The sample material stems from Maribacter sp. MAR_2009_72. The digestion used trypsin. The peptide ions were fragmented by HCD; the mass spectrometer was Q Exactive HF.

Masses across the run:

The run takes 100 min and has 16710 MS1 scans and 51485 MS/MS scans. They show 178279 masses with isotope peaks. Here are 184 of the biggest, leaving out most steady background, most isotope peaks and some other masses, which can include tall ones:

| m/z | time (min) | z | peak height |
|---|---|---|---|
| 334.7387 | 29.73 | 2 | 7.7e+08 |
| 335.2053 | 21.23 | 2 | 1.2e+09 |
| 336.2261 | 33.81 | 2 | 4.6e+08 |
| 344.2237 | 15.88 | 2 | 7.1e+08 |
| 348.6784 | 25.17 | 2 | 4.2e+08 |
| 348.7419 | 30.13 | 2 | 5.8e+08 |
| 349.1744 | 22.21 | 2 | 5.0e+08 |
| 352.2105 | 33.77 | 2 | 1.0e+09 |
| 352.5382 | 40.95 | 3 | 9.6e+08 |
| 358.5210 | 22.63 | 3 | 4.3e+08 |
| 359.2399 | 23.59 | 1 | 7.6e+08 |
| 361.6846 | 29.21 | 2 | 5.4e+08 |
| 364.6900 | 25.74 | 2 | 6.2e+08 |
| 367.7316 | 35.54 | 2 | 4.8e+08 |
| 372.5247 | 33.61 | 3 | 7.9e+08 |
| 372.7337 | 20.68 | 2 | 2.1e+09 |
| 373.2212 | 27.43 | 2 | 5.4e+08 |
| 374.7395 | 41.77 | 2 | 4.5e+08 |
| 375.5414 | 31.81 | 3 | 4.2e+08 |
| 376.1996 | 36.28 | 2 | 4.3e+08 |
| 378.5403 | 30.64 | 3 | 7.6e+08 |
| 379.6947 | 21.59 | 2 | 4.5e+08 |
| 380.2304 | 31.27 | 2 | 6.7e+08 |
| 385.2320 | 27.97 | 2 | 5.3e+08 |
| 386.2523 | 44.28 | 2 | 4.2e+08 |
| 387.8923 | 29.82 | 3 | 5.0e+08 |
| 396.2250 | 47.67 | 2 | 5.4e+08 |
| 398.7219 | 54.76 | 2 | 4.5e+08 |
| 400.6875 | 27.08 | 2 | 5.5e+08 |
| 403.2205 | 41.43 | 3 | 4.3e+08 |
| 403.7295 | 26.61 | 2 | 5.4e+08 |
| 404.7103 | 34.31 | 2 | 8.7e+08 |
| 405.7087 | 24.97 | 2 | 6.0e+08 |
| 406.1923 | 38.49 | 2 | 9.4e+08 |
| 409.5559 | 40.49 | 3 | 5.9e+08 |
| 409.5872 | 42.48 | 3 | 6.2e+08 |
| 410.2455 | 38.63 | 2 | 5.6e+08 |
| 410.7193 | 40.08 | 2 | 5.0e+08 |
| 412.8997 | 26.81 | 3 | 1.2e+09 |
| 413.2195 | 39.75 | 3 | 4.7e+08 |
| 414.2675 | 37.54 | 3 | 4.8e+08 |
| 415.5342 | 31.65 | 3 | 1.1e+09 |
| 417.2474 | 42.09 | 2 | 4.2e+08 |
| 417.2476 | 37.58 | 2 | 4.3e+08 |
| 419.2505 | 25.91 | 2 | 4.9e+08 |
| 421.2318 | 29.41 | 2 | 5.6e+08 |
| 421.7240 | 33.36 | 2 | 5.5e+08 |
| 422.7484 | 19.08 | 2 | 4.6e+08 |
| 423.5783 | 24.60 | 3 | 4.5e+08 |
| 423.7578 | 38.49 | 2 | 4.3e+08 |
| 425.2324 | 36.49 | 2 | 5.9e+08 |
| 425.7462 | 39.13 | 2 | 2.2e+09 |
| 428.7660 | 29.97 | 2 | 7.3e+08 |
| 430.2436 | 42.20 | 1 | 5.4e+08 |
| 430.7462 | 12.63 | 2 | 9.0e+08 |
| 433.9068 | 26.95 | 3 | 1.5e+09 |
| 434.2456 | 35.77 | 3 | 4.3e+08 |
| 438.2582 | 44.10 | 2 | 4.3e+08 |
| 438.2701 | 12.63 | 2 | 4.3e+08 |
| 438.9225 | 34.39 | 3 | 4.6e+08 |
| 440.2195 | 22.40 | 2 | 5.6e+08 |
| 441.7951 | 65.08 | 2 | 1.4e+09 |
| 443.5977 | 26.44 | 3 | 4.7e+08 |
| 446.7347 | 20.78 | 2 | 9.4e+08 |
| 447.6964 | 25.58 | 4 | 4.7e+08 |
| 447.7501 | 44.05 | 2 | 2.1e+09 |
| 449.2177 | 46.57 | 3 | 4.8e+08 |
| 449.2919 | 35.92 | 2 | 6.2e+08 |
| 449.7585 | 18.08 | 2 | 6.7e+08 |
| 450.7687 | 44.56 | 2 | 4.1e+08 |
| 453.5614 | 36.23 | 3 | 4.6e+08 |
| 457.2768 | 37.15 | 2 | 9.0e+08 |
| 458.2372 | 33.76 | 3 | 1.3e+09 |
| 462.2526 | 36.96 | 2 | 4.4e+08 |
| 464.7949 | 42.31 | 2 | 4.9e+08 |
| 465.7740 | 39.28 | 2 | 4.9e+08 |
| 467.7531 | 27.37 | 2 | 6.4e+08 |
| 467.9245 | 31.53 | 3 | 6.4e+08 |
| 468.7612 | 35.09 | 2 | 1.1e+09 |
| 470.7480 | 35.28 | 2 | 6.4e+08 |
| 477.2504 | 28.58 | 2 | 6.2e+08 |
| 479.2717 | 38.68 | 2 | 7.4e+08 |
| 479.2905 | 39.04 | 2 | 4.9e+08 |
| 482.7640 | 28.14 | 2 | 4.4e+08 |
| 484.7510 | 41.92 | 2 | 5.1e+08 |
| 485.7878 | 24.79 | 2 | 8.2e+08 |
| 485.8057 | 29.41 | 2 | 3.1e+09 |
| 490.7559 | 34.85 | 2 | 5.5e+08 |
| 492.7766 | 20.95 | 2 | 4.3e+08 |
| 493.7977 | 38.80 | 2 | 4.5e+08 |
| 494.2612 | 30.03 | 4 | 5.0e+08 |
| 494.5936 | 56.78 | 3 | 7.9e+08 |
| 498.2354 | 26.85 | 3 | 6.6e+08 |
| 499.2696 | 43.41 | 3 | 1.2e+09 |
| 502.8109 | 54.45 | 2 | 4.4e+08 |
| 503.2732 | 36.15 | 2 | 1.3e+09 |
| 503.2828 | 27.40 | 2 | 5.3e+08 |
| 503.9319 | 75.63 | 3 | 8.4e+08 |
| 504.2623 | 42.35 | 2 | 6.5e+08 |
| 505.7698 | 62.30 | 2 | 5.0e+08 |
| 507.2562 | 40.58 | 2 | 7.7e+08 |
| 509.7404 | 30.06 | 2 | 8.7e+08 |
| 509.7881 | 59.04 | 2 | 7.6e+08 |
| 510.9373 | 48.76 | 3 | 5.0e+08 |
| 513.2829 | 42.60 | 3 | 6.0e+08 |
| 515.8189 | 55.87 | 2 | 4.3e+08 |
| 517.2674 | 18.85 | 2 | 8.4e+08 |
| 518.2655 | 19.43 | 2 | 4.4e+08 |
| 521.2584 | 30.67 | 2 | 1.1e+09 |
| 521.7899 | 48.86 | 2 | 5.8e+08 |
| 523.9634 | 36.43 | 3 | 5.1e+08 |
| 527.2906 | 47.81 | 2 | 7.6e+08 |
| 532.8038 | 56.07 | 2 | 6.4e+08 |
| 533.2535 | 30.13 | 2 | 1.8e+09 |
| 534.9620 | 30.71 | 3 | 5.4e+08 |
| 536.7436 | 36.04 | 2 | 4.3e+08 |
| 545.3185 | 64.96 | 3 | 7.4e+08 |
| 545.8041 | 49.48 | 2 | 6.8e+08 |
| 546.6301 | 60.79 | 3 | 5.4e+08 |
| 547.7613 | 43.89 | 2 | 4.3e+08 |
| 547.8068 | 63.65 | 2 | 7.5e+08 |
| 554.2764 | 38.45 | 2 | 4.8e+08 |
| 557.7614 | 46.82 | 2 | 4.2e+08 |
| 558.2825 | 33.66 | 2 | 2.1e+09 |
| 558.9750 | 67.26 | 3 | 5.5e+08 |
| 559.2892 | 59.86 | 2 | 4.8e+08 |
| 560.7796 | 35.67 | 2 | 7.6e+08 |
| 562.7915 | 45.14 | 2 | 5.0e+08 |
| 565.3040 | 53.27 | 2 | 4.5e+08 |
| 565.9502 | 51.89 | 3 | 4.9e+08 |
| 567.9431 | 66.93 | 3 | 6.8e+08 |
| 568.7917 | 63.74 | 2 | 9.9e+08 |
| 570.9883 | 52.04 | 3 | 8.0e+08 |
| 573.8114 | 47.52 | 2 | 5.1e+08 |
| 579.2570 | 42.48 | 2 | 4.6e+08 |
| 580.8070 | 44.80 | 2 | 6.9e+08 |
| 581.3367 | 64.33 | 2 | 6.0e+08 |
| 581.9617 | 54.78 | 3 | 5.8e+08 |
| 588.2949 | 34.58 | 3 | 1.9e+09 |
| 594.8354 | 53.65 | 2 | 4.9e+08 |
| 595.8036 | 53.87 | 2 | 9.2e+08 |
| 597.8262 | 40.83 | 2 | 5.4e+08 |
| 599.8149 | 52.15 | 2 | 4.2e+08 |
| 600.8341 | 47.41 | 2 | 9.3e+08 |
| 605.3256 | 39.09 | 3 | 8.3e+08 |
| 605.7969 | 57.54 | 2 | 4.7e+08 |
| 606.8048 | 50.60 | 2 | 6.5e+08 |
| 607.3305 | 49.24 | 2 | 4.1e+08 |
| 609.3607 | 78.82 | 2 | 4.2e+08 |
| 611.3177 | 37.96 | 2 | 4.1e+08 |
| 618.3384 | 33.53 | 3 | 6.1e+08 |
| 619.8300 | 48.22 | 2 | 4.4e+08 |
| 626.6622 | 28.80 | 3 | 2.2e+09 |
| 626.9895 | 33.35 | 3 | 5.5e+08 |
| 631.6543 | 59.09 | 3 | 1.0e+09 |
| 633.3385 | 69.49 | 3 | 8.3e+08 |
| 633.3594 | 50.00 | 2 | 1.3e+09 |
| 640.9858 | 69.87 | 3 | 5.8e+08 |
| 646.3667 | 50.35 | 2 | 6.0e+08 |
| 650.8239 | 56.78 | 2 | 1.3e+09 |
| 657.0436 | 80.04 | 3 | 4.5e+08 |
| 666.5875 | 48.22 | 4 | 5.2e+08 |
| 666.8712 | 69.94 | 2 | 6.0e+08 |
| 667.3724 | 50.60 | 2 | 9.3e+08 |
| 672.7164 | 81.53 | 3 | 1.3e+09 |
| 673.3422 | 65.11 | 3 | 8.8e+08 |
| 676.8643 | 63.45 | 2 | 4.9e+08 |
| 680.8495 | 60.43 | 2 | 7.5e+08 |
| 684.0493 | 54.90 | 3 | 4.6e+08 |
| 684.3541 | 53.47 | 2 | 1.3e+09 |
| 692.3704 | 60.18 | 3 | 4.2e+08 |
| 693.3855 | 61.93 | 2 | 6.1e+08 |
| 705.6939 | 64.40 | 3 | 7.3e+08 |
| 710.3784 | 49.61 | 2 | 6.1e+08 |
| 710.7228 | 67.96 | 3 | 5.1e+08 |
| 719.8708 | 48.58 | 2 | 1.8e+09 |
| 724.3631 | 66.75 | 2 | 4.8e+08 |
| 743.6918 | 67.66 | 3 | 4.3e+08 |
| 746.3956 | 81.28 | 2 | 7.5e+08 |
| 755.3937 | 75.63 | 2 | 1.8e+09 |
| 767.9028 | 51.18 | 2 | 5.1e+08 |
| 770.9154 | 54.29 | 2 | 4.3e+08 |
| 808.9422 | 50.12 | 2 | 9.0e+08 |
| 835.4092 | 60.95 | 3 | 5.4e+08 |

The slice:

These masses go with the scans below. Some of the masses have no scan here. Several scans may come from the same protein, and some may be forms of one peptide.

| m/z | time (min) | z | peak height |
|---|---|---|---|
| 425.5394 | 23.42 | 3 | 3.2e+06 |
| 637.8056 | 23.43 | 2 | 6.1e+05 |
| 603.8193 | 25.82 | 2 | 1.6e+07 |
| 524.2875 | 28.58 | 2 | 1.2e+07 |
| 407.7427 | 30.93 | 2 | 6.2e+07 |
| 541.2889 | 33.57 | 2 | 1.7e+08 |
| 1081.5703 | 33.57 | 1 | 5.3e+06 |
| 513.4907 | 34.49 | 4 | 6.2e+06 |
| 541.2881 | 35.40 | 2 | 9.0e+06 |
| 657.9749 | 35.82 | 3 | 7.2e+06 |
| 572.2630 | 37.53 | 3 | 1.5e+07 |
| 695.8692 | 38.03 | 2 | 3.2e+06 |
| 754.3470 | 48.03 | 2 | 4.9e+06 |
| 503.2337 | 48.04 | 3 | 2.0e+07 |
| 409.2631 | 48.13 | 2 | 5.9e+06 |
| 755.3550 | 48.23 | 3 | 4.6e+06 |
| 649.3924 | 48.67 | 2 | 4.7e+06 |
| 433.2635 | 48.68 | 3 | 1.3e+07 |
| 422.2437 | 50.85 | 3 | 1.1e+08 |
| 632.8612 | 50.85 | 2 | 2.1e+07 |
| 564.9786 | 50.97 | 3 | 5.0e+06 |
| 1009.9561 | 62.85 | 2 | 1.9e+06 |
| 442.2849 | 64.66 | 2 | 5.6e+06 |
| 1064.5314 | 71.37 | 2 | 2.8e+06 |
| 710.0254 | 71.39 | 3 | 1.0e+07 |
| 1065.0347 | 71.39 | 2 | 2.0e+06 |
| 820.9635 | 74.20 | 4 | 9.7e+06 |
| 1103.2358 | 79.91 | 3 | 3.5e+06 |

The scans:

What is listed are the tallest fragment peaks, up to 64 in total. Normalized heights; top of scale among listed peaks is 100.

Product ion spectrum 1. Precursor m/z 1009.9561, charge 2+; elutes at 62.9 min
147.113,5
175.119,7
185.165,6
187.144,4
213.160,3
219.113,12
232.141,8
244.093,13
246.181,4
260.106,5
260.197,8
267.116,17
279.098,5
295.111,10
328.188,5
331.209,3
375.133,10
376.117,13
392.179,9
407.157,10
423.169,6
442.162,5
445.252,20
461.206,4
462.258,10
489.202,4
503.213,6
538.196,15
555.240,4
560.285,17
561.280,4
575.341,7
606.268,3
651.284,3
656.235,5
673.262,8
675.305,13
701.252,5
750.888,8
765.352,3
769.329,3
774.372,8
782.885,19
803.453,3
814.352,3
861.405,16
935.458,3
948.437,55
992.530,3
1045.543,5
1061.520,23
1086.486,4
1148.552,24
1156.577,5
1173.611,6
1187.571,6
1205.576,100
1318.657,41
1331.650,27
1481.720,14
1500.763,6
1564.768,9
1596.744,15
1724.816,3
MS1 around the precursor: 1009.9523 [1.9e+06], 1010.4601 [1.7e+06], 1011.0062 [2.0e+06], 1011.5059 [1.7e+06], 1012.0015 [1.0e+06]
Annotated peaks: 175.119 y1; 232.141 y2; 244.093 int QD; 260.106 int MQ; 267.116 a2; 279.098 int DY; 295.111 b2; 331.209 y3; 375.133 int MQD; 392.179 int DYL; 407.157 int QDY; 423.169 b3; 445.252 y4; 538.196 b4; 675.305 y6; 774.372 y7; 861.405 y8; 948.437 y9; 1061.520 y10; 1148.552 y11; 1187.571 y12-H2O; 1205.576 y12; 1318.657 y13; 1481.720 y14; 1596.744 y15; 1724.816 y16
Best match: YMQDYLGSISSVDDNVGR
Chance of being right: 99%
Protein: Arylsulfatase A (SAMN05192545_0288, A0ABY0U079, Maribacter dokdonensis)

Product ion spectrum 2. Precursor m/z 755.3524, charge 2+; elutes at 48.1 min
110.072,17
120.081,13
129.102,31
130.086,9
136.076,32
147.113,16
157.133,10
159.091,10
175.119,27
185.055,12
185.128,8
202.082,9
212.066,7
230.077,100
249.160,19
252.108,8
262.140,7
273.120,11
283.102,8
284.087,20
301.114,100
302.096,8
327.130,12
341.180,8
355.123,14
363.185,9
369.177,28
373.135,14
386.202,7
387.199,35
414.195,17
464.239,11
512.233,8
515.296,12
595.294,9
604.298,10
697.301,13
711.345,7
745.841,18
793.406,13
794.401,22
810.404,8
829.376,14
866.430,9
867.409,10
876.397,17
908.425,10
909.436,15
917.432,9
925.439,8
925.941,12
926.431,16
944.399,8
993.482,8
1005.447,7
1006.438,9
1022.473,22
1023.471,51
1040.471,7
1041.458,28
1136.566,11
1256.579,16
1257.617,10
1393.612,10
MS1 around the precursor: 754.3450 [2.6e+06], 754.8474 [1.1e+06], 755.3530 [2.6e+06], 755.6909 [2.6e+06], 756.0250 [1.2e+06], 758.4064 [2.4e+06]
Annotated peaks: 120.081 immonium F; 175.119 y1; 273.120 y2-NH3; 284.087 b3-H2O; 302.096 b3; 341.180 int KPD; 355.123 b4-H2O; 373.135 b4; 387.199 y3; 515.296 y4; 595.294 y10-NH3(2+); 745.841 parent-NH3(2+); 793.406 y6; 908.425 y7; 909.436 y7 isotope; 1005.447 y8-NH3; 1022.473 y8; 1023.471 y8 isotope
Best match: EGDAINDFMKPDR selected as M+2
Chance of being right: 85%
Alternatives: EGDAIN(+0.98)DFMKPDR selected as M+1 [10%]
The extra dalton could be deamidation or an isotope peak.
Protein: UDP-glucose 6-dehydrogenase (V1I91_13870, A0ABU7IVZ2, Maribacter cobaltidurans)

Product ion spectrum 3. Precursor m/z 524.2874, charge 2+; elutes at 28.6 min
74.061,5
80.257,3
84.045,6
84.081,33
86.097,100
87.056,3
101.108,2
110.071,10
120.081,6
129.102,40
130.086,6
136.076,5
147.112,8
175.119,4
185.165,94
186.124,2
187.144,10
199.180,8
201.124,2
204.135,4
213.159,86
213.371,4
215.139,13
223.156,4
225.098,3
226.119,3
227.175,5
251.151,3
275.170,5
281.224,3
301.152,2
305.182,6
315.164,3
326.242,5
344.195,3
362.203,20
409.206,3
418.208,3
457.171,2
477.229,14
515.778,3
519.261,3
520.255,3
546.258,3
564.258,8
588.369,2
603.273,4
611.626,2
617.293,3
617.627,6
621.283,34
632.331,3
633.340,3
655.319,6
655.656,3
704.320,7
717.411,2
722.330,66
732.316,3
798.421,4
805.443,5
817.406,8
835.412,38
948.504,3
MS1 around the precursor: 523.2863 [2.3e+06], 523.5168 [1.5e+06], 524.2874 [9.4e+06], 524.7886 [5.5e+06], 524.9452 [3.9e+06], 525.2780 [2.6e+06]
Annotated peaks: 74.061 immonium T; 84.081 immonium K-NH3; 86.097 immonium L/I; 87.056 immonium N; 101.108 immonium K; 129.102 y1-H2O; 130.086 y1-NH3; 147.112 y1; 185.165 a2; 199.180 int II-CO; 201.124 int IS; 213.159 b2; 227.175 int II; 326.242 b3; 409.206 y8-H2O(2+); 418.208 y8(2+); 515.778 parent-NH3(2+); 617.293 y6-H2O; 704.320 y7-H2O; 722.330 y7; 817.406 y8-H2O; 835.412 y8; 948.504 y9
Best match: VIISTSANDK
Chance of being right: 55%
Protein: Type I restriction enzyme endonuclease subunit (SAMN05192545_1658, A0ABY0UFA2, Maribacter dokdonensis), if the peptide is right

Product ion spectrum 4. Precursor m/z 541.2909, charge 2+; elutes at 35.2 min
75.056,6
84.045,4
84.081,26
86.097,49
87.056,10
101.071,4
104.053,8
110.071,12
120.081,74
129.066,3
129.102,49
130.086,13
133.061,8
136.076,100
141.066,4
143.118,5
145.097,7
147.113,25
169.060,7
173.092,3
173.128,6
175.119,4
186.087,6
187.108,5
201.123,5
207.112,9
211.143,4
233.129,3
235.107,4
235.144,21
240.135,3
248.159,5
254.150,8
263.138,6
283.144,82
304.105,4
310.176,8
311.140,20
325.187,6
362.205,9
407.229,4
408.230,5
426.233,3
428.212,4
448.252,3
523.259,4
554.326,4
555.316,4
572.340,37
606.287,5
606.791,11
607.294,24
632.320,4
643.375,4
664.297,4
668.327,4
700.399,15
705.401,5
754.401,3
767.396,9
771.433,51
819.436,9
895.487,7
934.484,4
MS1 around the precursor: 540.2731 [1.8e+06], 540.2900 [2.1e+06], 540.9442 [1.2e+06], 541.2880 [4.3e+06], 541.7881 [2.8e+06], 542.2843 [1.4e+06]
Annotated peaks: 84.081 immonium K-NH3; 86.097 immonium L/I; 87.056 immonium N; 104.053 immonium M; 129.102 y1-H2O; 130.086 y1-NH3; 136.076 immonium Y; 147.113 y1; 235.144 a2; 248.159 y2; 263.138 b2; 819.436 y8
Best match: YVANAMLATK
Chance of being right: 45%
Protein: UDP-glucose 6-dehydrogenase (V1I91_13870, A0ABU7IVZ2, Maribacter cobaltidurans), if the peptide is right

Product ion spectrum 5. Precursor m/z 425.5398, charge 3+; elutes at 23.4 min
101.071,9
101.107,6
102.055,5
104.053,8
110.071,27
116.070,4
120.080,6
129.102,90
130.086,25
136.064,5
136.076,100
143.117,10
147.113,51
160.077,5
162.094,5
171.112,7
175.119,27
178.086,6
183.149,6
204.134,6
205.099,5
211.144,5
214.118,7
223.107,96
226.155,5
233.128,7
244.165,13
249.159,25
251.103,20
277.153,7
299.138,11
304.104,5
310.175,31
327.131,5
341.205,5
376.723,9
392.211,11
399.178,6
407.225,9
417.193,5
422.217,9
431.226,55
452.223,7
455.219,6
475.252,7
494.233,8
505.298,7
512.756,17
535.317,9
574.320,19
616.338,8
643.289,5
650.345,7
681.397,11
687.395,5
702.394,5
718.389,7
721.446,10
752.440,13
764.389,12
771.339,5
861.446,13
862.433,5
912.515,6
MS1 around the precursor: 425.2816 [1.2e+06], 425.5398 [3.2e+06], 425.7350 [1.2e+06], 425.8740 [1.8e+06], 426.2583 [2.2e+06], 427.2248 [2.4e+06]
Annotated peaks: 101.107 immonium K; 129.102 y1-H2O; 130.086 y1-NH3; 136.076 immonium Y; 147.113 y1; 223.107 a2; 226.155 int KP; 251.103 b2; 299.138 int YY-CO; 310.175 y2; 327.131 int YY; 407.225 y3; 422.217 y7-H2O(2+); 431.226 y7(2+); 455.219 int PNDK; 512.756 y8(2+); 535.317 y4; 650.345 y5; 764.389 y6; 861.446 y7
Best match: SYYPNDKPYK
Chance of being right: 99%
Protein: Lactoylglutathione lyase family protein (SAMN05192540_2980, A0A1H4RW80, Maribacter dokdonensis)

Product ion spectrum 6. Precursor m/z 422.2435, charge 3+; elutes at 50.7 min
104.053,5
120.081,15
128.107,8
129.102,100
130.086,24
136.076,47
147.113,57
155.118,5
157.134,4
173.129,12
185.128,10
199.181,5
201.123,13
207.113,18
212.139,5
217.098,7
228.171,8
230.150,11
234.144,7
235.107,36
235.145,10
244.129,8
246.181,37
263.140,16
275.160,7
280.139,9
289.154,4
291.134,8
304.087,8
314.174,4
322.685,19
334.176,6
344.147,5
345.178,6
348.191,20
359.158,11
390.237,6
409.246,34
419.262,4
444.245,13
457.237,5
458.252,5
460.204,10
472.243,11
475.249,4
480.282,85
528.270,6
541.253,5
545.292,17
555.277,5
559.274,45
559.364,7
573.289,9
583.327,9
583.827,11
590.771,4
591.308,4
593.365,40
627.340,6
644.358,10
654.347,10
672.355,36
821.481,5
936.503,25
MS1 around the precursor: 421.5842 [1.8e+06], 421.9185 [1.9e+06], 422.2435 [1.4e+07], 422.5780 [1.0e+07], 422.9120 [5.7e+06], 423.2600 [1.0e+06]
Annotated peaks: 129.102 y1-H2O; 130.086 y1-NH3; 136.076 immonium Y; 147.113 y1; 157.134 int LA-CO; 173.129 a2; 185.128 int LA; 201.123 b2; 207.113 int AY-CO; 212.139 int TK-H2O; 228.171 y2-H2O; 230.150 int TK; 235.107 int AY; 235.145 int YV-CO; 244.129 int KD; 246.181 y2; 263.140 int YV; 280.139 b5(2+); 334.176 int AYV; 344.147 int DDI; 345.178 int TKD; 348.191 int LAY; 359.158 int KDD; 409.246 y3; 444.245 b4; 460.204 int TKDD; 472.243 int KDDI; 480.282 y4; 559.274 b5; 583.327 y10(2+); 583.827 y10(2+) isotope; 593.365 y5; 644.358 a6; 654.347 b6-H2O; 672.355 b6; 821.481 y7; 936.503 y8
Best match: VTKDDILAYVK
Chance of being right: 99%

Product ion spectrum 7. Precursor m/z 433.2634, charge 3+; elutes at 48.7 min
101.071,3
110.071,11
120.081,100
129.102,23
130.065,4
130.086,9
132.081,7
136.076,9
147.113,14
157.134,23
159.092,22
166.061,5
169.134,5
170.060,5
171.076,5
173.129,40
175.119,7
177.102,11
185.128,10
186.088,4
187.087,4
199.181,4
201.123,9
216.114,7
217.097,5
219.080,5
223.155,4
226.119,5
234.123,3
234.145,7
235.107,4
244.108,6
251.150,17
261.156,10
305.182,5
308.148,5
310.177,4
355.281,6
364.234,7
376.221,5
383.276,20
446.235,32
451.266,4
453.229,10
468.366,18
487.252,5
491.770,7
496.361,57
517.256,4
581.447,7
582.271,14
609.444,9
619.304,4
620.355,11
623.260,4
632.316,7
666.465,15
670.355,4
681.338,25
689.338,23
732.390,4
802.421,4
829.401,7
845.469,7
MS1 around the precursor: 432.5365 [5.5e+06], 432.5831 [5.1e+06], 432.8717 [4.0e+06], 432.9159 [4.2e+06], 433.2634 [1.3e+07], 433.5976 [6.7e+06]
Annotated peaks: 101.071 immonium Q; 129.102 y1-H2O; 130.086 y1-NH3; 147.113 y1; 159.092 immonium W; 261.156 y2; 308.148 y5-NH3(2+); 355.281 a3; 383.276 b3; 446.235 y4; 468.366 a4; 496.361 b4; 581.447 a5; 609.444 b5; 632.316 y5; 666.465 b6; 689.338 y6; 802.421 y7
Best match: RIILLGWGQNK
Chance of being right: 99%

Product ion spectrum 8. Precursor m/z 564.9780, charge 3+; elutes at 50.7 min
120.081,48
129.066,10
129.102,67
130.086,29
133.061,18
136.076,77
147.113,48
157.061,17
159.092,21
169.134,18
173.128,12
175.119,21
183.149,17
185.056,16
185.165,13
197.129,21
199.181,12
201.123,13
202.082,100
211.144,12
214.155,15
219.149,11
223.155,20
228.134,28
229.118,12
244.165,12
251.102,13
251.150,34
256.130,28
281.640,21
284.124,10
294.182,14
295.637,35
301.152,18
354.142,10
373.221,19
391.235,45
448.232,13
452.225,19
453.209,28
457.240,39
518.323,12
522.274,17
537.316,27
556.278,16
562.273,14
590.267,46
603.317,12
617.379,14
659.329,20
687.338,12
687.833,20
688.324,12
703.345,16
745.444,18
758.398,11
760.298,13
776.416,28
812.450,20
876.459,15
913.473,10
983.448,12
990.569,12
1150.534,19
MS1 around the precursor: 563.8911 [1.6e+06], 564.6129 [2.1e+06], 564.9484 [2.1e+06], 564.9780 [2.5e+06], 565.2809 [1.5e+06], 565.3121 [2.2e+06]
Annotated peaks: 133.061 y1; 223.155 a2; 228.134 y2-H2O; 229.118 y2-NH3; 251.150 b2; 295.637 b5(2+); 453.209 b4; 562.273 a5; 590.267 b5; 703.345 b6; 990.569 y9
Best match: HISDHLPVLAHVQLN
Chance of being right: 90%
Probably mixed in: SNVQIDYNVHMPFK (3+, m/z 564.61): 147.113 y1; 202.082 b2; 294.182 y2; 301.152 b3; 391.235 y3; 522.274 y4; 659.329 y5; 758.398 y6; 1150.534 y9

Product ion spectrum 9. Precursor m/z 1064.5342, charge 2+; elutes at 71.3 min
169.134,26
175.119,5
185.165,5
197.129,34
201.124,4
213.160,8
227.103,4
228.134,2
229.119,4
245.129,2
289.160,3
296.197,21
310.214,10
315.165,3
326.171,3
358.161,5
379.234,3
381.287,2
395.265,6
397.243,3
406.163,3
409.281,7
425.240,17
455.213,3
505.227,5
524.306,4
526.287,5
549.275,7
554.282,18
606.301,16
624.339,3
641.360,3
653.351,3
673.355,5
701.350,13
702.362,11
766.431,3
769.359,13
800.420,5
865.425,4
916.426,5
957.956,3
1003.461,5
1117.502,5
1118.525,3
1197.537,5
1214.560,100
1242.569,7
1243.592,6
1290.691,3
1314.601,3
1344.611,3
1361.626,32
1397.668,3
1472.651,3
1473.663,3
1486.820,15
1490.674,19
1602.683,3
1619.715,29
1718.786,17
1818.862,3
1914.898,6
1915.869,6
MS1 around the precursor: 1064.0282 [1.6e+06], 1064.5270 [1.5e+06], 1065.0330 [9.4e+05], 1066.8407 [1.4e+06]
Annotated peaks: 169.134 int PV-CO; 175.119 y1; 185.165 a2; 197.129 int PV; 201.124 int VE-CO; 213.160 b2; 229.119 int VE; 245.129 int FP; 289.160 y2; 296.197 int PVV; 310.214 b3; 358.161 int VEE; 381.287 a4; 406.163 int EEF; 409.281 b4; 425.240 int PVVE; 505.227 int VEEF; 549.275 y4; 554.282 int PVVEE; 606.301 y5; 701.350 int PVVEEF; 766.431 b7; 769.359 y6; 916.426 y7; 957.956 y16(2+); 1003.461 y8; 1117.502 y9; 1197.537 y10-NH3; 1214.560 y10; 1344.611 y11-NH3; 1361.626 y11; 1472.651 y12-H2O; 1473.663 y12-NH3; 1490.674 y12; 1602.683 y13-NH3; 1619.715 y13; 1718.786 y14; 1914.898 y16
Best match: VLPVVEEFPNSFYGPYNR selected as M+1
Chance of being right: 99%
Protein: Arylsulfatase A (SAMN05192545_0288, A0ABY0U079, Maribacter dokdonensis)

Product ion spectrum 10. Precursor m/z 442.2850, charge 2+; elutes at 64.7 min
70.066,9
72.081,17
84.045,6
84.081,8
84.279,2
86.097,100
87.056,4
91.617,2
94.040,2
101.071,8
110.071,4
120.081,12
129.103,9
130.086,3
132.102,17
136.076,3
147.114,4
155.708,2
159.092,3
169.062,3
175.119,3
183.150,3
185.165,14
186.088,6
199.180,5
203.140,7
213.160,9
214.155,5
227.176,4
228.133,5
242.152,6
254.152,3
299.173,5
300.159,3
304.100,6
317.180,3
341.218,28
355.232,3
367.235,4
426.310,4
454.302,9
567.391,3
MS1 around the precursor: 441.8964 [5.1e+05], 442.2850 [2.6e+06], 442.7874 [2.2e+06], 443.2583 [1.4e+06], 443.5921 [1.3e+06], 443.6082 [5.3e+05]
Annotated peaks: 72.081 immonium V; 84.045 immonium Q-NH3; 86.097 immonium L/I; 87.056 immonium N; 101.071 immonium Q; 132.102 y1; 185.165 a2; 186.088 int NA; 199.180 int II-CO; 203.140 y2; 213.160 b2; 214.155 int QI-CO; 227.176 int II; 228.133 int VQ; 242.152 int QI; 299.173 y3-H2O; 300.159 y3-NH3; 317.180 y3; 341.218 b3; 355.232 int QII; 426.310 a4; 454.302 b4; 567.391 b5
Best match: LVQIINAL
Chance of being right: 99%

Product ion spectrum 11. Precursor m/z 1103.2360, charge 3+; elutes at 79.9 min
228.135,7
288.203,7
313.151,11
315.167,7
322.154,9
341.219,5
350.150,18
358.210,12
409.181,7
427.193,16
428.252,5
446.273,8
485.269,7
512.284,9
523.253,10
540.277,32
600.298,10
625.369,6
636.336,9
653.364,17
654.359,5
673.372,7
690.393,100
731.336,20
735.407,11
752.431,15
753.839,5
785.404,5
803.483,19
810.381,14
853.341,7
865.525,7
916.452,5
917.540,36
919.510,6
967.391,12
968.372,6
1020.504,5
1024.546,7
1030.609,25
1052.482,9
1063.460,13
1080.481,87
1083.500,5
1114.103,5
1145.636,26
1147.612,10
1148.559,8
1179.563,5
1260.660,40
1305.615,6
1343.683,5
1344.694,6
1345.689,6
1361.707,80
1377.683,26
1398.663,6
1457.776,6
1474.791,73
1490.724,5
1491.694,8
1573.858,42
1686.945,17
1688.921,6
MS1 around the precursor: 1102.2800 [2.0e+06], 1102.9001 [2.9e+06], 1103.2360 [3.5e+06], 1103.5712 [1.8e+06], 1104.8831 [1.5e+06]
Annotated peaks: 228.135 int NI; 288.203 y2; 322.154 a2; 341.219 int INL; 350.150 b2; 358.210 int LPF; 446.273 y4; 485.269 int KENI; 673.372 y6-NH3; 690.393 y6; 803.483 y7; 967.391 b7; 1030.609 y9; 1052.482 a8; 1063.460 b8-NH3; 1080.481 b8; 1145.636 y10; 1260.660 y11; 1361.707 y12; 1457.776 y13-NH3; 1474.791 y13; 1573.858 y14; 1686.945 y15
Best match: YWMDKENIP(+15.99)QSNVLVITDDINLPFGTIR
Chance of being right: 90%
Protein: Peptidyl-tRNA hydrolase (pth, A0ABY0UUU9, Maribacter dokdonensis)

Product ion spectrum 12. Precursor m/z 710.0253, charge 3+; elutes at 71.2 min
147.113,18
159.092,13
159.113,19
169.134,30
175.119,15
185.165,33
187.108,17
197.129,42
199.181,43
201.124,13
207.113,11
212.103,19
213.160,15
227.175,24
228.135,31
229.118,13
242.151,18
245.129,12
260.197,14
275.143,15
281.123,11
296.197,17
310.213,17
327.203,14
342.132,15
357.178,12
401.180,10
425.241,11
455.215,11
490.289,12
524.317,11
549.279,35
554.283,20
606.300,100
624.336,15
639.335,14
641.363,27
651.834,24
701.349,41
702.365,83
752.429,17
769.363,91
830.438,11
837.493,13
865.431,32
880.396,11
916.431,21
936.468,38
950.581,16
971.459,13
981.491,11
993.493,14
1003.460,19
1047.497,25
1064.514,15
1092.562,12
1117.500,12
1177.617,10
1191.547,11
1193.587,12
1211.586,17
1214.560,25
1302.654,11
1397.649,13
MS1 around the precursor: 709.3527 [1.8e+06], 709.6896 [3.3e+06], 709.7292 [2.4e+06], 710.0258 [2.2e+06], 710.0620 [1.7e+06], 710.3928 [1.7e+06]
Annotated peaks: 175.119 y1; 185.165 a2; 213.160 b2; 275.143 y4(2+); 296.197 int PVV; 310.213 b3; 425.241 int PVVE; 549.279 y4; 554.283 int PVVEE; 606.300 y5; 701.349 int PVVEEF; 769.363 y6; 916.431 y7; 1003.460 y8; 1117.500 y9; 1214.560 y10
Best match: VLPVVEEFPNSFYGPYNR selected as M+1
Chance of being right: 99%
Protein: Arylsulfatase A (SAMN05192545_0288, A0ABY0U079, Maribacter dokdonensis)

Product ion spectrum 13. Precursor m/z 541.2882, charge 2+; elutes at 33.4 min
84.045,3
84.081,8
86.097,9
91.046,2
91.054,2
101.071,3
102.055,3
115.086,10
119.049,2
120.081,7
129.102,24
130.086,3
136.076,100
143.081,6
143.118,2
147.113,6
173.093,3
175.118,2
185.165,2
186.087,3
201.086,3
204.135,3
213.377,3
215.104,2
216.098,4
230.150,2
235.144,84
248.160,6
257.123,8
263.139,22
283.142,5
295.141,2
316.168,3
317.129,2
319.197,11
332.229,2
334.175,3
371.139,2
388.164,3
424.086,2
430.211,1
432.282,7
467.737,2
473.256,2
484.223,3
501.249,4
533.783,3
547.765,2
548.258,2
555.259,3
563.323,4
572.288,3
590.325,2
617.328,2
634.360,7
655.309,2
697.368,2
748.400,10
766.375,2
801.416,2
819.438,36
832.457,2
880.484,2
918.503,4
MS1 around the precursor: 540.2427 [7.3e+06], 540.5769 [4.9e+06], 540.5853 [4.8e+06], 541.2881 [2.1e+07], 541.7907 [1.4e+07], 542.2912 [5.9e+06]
Annotated peaks: 84.081 immonium K-NH3; 86.097 immonium L/I; 129.102 y1-H2O; 130.086 y1-NH3; 136.076 immonium Y; 147.113 y1; 173.093 int AT; 186.087 int AN; 230.150 y2-H2O; 235.144 a2; 248.160 y2; 257.123 int ANA; 263.139 b2; 316.168 b3-H2O; 317.129 int NAM; 319.197 y3; 334.175 b3; 388.164 int ANAM; 430.211 b4-H2O; 432.282 y4; 501.249 b5-H2O; 563.323 y5; 617.328 y6-NH3; 634.360 y6; 748.400 y7; 819.438 y8; 918.503 y9
Best match: YVANAMLATK
Chance of being right: 99%
Protein: UDP-glucose 6-dehydrogenase (V1I91_13870, A0ABU7IVZ2, Maribacter cobaltidurans)

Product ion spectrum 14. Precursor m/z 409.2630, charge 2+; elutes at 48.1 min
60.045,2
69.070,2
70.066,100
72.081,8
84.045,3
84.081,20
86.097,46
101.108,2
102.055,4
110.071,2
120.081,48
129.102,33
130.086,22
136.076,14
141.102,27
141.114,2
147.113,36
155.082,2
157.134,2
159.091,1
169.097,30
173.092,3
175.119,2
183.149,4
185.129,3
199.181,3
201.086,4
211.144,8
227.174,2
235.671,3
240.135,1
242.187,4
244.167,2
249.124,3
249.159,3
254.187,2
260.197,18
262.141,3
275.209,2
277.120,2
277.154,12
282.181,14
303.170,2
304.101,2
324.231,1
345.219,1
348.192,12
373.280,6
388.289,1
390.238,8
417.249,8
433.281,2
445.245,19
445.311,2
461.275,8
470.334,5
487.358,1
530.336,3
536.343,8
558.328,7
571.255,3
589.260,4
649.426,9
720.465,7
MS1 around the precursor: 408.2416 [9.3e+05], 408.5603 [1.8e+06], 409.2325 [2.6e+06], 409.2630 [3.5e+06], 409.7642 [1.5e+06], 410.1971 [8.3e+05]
Annotated peaks: 70.066 immonium P; 84.081 immonium K-NH3; 86.097 immonium L/I; 101.108 immonium K; 129.102 y1-H2O; 130.086 y1-NH3; 136.076 immonium Y; 141.102 a2; 147.113 y1; 157.134 int AI-CO; 169.097 b2; 185.129 int AI; 199.181 int II-CO; 227.174 int II; 242.187 y2-H2O; 249.159 int IY-CO; 254.187 a3; 260.197 y2; 277.154 int IY; 282.181 b3; 348.192 int AIY; 373.280 y3; 390.238 int IYI; 417.249 a4; 445.245 b4; 461.275 int AIYI; 530.336 a5; 536.343 y4; 558.328 b5; 649.426 y5; 720.465 y6
Best match: PAIYIIK
Chance of being right: 99%
Protein: UDP-glucose 6-dehydrogenase (V1I91_13870, A0ABU7IVZ2, Maribacter cobaltidurans)

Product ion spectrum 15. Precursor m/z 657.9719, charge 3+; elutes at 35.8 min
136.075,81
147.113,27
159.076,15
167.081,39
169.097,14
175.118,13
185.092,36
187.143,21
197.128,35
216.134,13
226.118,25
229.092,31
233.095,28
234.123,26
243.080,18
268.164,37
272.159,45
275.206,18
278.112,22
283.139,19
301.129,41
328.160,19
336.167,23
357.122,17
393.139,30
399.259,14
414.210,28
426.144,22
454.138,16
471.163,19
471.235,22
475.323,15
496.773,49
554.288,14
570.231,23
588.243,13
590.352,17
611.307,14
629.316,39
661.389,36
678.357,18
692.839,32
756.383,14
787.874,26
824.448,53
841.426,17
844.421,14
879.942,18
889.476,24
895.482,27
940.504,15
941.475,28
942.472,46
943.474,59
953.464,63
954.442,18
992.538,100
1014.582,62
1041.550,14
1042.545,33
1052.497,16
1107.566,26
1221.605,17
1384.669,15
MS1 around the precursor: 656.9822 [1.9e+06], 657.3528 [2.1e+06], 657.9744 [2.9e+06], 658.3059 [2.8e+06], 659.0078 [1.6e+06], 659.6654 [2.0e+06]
Annotated peaks: 136.075 immonium Y; 147.113 y1; 233.095 a2; 243.080 b2-H2O; 275.206 y2; 328.160 int NNV; 357.122 b3-H2O; 393.139 int YND; 471.163 b4-H2O; 475.323 y4; 496.773 y9(2+); 554.288 y10(2+); 570.231 b5-H2O; 588.243 b5; 590.352 y5; 611.307 y11(2+); 661.389 y6; 692.839 y12(2+); 824.448 y7; 895.482 y8; 992.538 y9; 1107.566 y10; 1221.605 y11; 1384.669 y12
Best match: EMNNVYNDPAYADTVKK
Chance of being right: 90%
Protein: Arylsulfatase A (SAMN05192545_0288, A0ABY0U079, Maribacter dokdonensis)

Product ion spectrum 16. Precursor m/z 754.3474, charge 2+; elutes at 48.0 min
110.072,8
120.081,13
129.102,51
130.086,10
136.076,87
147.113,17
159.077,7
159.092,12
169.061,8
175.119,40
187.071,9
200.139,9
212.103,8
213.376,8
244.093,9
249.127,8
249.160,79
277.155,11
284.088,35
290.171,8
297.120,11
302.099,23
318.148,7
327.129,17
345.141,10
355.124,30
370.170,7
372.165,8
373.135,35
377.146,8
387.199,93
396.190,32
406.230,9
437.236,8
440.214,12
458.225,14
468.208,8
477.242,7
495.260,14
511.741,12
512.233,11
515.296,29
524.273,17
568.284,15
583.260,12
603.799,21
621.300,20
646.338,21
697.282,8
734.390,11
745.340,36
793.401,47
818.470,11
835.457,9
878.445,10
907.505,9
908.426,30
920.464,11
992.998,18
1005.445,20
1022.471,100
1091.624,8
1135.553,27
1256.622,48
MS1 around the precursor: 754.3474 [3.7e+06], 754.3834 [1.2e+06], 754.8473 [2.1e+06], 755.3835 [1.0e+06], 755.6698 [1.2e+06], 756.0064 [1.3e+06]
Annotated peaks: 120.081 immonium F; 159.077 a2; 169.061 b2-H2O; 175.119 y1; 187.071 b2; 244.093 int GDA; 284.088 b3-H2O; 302.099 b3; 345.141 a4; 355.124 b4-H2O; 370.170 y3-NH3; 373.135 b4; 377.146 int NDF; 387.199 y3; 468.208 b5-H2O; 511.741 y8(2+); 515.296 y4; 568.284 y9(2+); 603.799 y10(2+); 646.338 y5; 697.282 b7-H2O; 745.340 parent-H2O(2+); 793.401 y6; 908.426 y7; 1005.445 y8-NH3; 1022.471 y8; 1135.553 y9
Best match: EGDAINDFMKPDR
Chance of being right: 99%
Protein: UDP-glucose 6-dehydrogenase (V1I91_13870, A0ABU7IVZ2, Maribacter cobaltidurans)

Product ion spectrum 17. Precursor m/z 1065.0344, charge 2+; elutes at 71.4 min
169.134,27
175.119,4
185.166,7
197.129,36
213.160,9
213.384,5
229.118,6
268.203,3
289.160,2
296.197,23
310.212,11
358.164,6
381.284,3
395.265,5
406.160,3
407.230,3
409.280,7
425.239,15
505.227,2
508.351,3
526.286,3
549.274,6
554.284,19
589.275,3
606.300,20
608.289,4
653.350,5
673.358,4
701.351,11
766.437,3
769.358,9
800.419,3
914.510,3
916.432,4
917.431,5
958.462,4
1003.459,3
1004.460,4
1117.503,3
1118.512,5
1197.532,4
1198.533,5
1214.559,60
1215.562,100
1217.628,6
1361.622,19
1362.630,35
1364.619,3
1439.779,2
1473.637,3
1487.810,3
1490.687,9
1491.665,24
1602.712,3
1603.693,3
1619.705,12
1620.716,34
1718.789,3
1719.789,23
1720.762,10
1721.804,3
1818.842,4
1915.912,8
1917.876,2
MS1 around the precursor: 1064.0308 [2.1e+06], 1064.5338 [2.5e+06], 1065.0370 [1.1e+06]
Annotated peaks: 175.119 y1; 185.166 a2; 213.160 b2; 289.160 y2; 296.197 int PVV; 310.212 b3; 381.284 a4; 406.160 int EEF; 409.280 b4; 425.239 int PVVE; 505.227 int VEEF; 508.351 b5; 549.274 y4; 554.284 int PVVEE; 589.275 y5-NH3; 606.300 y5; 701.351 int PVVEEF; 766.437 b7; 769.358 y6; 916.432 y7; 917.431 y7 isotope; 1003.459 y8; 1004.460 y8 isotope; 1117.503 y9; 1118.512 y9 isotope; 1197.532 y10-NH3; 1198.533 y10-NH3 isotope; 1214.559 y10; 1215.562 y10 isotope; 1361.622 y11; 1362.630 y11 isotope; 1473.637 y12-NH3; 1490.687 y12; 1602.712 y13-NH3; 1619.705 y13; 1620.716 y13 isotope; 1718.789 y14; 1719.789 y14 isotope
Best match: VLPVVEEFPNSFYGPYNR selected as M+2
Chance of being right: 75%
Alternatives: VLPVVEEFPN(+0.98)SFYGPYNR selected as M+1 [25%]
The extra dalton could be deamidation or an isotope peak.
Protein: Arylsulfatase A (SAMN05192545_0288, A0ABY0U079, Maribacter dokdonensis)

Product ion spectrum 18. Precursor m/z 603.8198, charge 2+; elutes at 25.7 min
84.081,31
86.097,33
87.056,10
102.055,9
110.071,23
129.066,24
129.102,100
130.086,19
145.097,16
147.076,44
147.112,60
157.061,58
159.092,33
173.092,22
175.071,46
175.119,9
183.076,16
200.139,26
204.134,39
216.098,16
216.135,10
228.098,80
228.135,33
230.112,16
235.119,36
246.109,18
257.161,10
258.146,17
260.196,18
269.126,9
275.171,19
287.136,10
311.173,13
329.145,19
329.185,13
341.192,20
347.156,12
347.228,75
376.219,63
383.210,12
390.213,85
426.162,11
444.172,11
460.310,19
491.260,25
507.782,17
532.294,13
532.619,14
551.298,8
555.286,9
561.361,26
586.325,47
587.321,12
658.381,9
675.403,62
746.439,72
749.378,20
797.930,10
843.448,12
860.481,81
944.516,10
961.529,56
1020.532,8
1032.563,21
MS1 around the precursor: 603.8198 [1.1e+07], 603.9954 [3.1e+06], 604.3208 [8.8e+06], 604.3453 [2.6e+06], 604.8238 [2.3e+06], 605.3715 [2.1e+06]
Annotated peaks: 84.081 immonium K-NH3; 86.097 immonium L/I; 87.056 immonium N; 129.102 y1-H2O; 130.086 y1-NH3; 145.097 int AT-CO; 147.076 a2; 147.112 y1; 157.061 b2-H2O; 173.092 int AT; 175.071 b2; 216.098 int TN; 228.098 b3-H2O; 246.109 b3; 260.196 y2; 269.126 int ATN-H2O; 287.136 int ATN; 329.145 b4-H2O; 347.156 b4; 347.228 y3; 444.172 b5-NH3; 460.310 y4; 507.782 y10-H2O(2+); 551.298 y11-H2O(2+); 561.361 y5; 658.381 y6-NH3; 675.403 y6; 746.439 y7; 843.448 y8-NH3; 860.481 y8; 961.529 y9; 1032.563 y10
Best match: SSATNANTISLK
Chance of being right: 99%

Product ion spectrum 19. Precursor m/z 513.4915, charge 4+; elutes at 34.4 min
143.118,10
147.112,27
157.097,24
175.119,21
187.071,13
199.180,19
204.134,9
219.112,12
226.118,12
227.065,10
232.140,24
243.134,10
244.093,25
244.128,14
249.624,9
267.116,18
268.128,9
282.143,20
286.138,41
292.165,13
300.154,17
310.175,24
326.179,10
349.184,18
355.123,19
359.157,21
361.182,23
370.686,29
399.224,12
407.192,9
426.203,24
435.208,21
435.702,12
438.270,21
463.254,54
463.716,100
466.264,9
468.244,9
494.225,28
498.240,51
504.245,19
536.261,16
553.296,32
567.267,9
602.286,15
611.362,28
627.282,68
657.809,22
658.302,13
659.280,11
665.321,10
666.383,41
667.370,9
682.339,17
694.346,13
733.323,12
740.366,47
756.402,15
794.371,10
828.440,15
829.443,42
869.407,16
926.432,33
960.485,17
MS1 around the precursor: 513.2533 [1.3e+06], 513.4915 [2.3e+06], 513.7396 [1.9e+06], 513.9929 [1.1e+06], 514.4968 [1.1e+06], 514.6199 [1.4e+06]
Annotated peaks: 147.112 y1; 292.165 b2; 310.175 y2; 407.192 b3; 438.270 y3; 494.225 b4; 553.296 y4; 602.286 y9(2+); 657.809 y10-NH3(2+); 666.383 y5; 829.443 y6; 960.485 y7
Best match: YKDSPEQDQMYIDKYK
Chance of being right: 99%
Protein: Arylsulfatase A (SAMN05192545_0288, A0ABY0U079, Maribacter dokdonensis)

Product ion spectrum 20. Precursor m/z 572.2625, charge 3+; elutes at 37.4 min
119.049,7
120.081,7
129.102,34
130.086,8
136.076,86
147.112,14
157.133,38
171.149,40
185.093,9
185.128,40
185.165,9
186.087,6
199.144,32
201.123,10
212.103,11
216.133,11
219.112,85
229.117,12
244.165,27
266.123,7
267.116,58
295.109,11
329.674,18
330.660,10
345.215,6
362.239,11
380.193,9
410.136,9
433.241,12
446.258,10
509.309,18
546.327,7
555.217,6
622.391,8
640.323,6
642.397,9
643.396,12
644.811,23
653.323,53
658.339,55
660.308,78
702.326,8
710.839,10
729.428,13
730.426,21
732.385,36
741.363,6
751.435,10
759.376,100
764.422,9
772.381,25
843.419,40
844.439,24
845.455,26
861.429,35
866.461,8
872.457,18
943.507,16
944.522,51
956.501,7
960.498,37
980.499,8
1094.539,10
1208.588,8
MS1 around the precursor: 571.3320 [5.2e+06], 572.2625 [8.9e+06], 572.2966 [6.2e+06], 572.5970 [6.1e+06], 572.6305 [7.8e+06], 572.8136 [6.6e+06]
Annotated peaks: 120.081 immonium F; 129.102 y1-H2O; 130.086 y1-NH3; 136.076 immonium Y; 147.112 y1; 267.116 a2; 295.109 b2; 345.215 y3-NH3; 362.239 y3; 410.136 b3; 509.309 y4; 555.217 int PNNND; 622.391 y5; 644.811 y11-NH3(2+); 653.323 y11(2+); 702.326 y12-NH3(2+); 710.839 y12(2+); 751.435 y6; 866.461 y7; 980.499 y8; 1094.539 y9; 1208.588 y10
Best match: YMDPNNNDEIFSKK
Chance of being right: 99%
Probably mixed in: QRPYDVIANPDTTPK (3+, m/z 572.30): 244.165 y2; 446.258 y4; 658.339 y6; 660.308 b5; 759.376 b6; 772.381 y7; 843.419 y8; 872.457 b7; 956.501 y9

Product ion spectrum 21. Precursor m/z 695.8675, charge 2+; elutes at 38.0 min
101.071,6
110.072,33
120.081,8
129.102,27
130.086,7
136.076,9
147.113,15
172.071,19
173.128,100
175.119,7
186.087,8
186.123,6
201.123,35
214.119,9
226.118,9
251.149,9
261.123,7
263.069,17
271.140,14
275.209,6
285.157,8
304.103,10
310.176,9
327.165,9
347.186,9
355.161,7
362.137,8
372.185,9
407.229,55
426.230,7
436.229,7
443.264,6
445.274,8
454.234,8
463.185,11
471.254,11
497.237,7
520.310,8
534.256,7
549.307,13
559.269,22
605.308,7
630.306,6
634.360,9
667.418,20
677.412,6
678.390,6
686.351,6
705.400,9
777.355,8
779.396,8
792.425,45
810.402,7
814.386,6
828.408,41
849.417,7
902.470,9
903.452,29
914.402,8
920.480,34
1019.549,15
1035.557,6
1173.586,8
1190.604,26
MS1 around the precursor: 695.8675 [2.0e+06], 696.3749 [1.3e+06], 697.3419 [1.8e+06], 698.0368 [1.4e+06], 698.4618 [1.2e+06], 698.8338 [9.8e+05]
Annotated peaks: 101.071 immonium Q; 129.102 y1-H2O; 130.086 y1-NH3; 136.076 immonium Y; 147.113 y1; 172.071 int GN; 173.128 a2; 186.087 int AN; 186.123 int NV-CO; 201.123 b2; 214.119 int NV; 261.123 int PY; 271.140 int GNV; 285.157 int IGN; 310.176 y2; 355.161 b4-NH3; 372.185 b4; 407.229 y3; 454.234 b5-NH3; 471.254 b5; 520.310 y4; 634.360 y5; 686.351 b7; 705.400 y6; 792.425 y7; 902.470 y8-H2O; 903.452 y8-NH3; 920.480 y8; 1019.549 y9; 1173.586 y11-NH3; 1190.604 y11
Best match: SIGNVQSANLPYK
Chance of being right: 99%

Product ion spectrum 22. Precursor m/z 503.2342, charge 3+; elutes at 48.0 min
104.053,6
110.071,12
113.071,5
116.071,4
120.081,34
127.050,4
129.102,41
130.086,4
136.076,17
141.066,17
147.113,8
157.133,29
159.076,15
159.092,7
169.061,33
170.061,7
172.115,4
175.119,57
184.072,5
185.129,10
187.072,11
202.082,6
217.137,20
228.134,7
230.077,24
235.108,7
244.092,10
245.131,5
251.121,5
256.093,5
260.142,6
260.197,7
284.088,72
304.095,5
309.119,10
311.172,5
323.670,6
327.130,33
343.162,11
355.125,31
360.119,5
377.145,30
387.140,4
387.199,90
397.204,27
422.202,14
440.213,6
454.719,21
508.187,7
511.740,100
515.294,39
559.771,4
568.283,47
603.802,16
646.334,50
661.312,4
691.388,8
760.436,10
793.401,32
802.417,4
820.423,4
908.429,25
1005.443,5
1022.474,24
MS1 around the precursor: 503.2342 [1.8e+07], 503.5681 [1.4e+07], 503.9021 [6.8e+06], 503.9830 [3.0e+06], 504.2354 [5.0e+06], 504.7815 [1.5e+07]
Same neutral mass as scan 16, in a different charge state and at about the same time. Recurring here: that scan's y4, y5, y6, y7, y8, y8(2+), y9(2+) and y10(2+).
Annotated peaks: 104.053 immonium M; 120.081 immonium F; 157.133 int AI-CO; 159.076 a2; 169.061 b2-H2O; 175.119 y1; 185.129 int AI; 187.072 b2; 202.082 int ND-CO; 228.134 int IN; 230.077 int ND; 244.092 int GDA; 260.142 int MK; 284.088 b3-H2O; 323.670 y5(2+); 343.162 int IND; 355.125 b4-H2O; 377.145 int NDF; 387.199 y3; 397.204 y6(2+); 454.719 y7(2+); 508.187 int NDFM; 511.740 y8(2+); 515.294 y4; 559.771 y9-NH3(2+); 568.283 y9(2+); 603.802 y10(2+); 646.334 y5; 661.312 y11(2+); 793.401 y6; 908.429 y7; 1005.443 y8-NH3; 1022.474 y8
Best match: EGDAINDFMKPDR
Chance of being right: 99%
Protein: UDP-glucose 6-dehydrogenase (V1I91_13870, A0ABU7IVZ2, Maribacter cobaltidurans)

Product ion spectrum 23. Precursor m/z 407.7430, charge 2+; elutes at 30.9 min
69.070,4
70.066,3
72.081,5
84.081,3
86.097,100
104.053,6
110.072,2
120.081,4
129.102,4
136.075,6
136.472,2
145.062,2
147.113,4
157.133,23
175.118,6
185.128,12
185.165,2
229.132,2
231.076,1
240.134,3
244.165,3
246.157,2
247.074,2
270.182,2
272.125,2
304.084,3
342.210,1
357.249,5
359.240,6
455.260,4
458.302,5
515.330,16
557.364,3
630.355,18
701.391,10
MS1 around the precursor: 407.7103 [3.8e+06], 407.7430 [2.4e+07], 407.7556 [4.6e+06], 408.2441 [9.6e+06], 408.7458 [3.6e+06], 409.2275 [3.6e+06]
Annotated peaks: 86.097 immonium L/I; 157.133 a2; 175.118 y1; 185.128 b2; 515.330 y4; 630.355 y5; 701.391 y6
Best match: LADLLNR
Chance of being right: 60%

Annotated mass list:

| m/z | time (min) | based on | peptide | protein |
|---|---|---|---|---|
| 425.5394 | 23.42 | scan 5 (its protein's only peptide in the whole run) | SYYPNDKPYK | Lactoylglutathione lyase family protein (A0A1H4RW80) (rests on one peptide) |
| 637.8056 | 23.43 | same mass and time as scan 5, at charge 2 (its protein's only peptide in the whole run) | SYYPNDKPYK | Lactoylglutathione lyase family protein (A0A1H4RW80) (rests on one peptide) |
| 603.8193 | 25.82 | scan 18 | SSATNANTISLK | - |
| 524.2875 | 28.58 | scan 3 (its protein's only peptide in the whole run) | VIISTSANDK (uncertain) | Type I restriction enzyme endonuclease subunit (A0ABY0UFA2), if the peptide is right (rests on one peptide) |
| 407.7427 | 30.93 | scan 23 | LADLLNR (uncertain) | - |
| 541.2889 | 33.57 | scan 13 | YVANAMLATK | UDP-glucose 6-dehydrogenase (A0ABU7IVZ2) |
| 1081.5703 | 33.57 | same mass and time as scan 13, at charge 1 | YVANAMLATK | UDP-glucose 6-dehydrogenase (A0ABU7IVZ2) |
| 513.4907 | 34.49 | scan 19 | YKDSPEQDQMYIDKYK | Arylsulfatase A (A0ABY0U079) |
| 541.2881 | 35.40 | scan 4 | YVANAMLATK (only a guess) | UDP-glucose 6-dehydrogenase (A0ABU7IVZ2), if the peptide is right |
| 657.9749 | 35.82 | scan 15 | EMNNVYNDPAYADTVKK | Arylsulfatase A (A0ABY0U079) |
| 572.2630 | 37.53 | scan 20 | YMDPNNNDEIFSKK | - |
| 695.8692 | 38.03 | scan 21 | SIGNVQSANLPYK | - |
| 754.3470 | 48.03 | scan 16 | EGDAINDFMKPDR | UDP-glucose 6-dehydrogenase (A0ABU7IVZ2) |
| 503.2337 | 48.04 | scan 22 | EGDAINDFMKPDR | UDP-glucose 6-dehydrogenase (A0ABU7IVZ2) |
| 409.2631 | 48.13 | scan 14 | PAIYIIK | UDP-glucose 6-dehydrogenase (A0ABU7IVZ2) |
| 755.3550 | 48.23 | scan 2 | EGDAINDFMKPDR selected as M+2 | UDP-glucose 6-dehydrogenase (A0ABU7IVZ2) |
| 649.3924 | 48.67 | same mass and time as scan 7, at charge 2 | RIILLGWGQNK | - |
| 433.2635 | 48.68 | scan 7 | RIILLGWGQNK | - |
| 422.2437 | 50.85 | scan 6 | VTKDDILAYVK | - |
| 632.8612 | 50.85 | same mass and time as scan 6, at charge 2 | VTKDDILAYVK | - |
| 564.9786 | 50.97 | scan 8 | HISDHLPVLAHVQLN | - |
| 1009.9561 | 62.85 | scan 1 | YMQDYLGSISSVDDNVGR | Arylsulfatase A (A0ABY0U079) |
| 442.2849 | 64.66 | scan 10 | LVQIINAL | - |
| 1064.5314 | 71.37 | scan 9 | VLPVVEEFPNSFYGPYNR selected as M+1 | Arylsulfatase A (A0ABY0U079) |
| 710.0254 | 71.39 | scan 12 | VLPVVEEFPNSFYGPYNR selected as M+1 | Arylsulfatase A (A0ABY0U079) |
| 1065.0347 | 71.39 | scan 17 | VLPVVEEFPNSFYGPYNR selected as M+2 (uncertain) | Arylsulfatase A (A0ABY0U079) |
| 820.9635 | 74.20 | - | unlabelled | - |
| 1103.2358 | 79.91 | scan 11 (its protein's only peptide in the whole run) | YWMDKENIP(+15.99)QSNVLVITDDINLPFGTIR | pth (rests on one peptide) |

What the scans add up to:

- Scans 1, 9, 12, 15, 17 and 19: 4 peptides of Arylsulfatase A (SAMN05192545_0288, A0ABY0U079, Maribacter dokdonensis). These scans cover residues 264-281, 321-338, 491-507 and 519-534 of its 540 residues.
- Scans 2, 13, 14, 16 and 22: 3 peptides of UDP-glucose 6-dehydrogenase (V1I91_13870, A0ABU7IVZ2, Maribacter cobaltidurans). These scans cover residues 158-170, 212-221 and 338-344 of its 442 residues. Scan 4 may belong here too.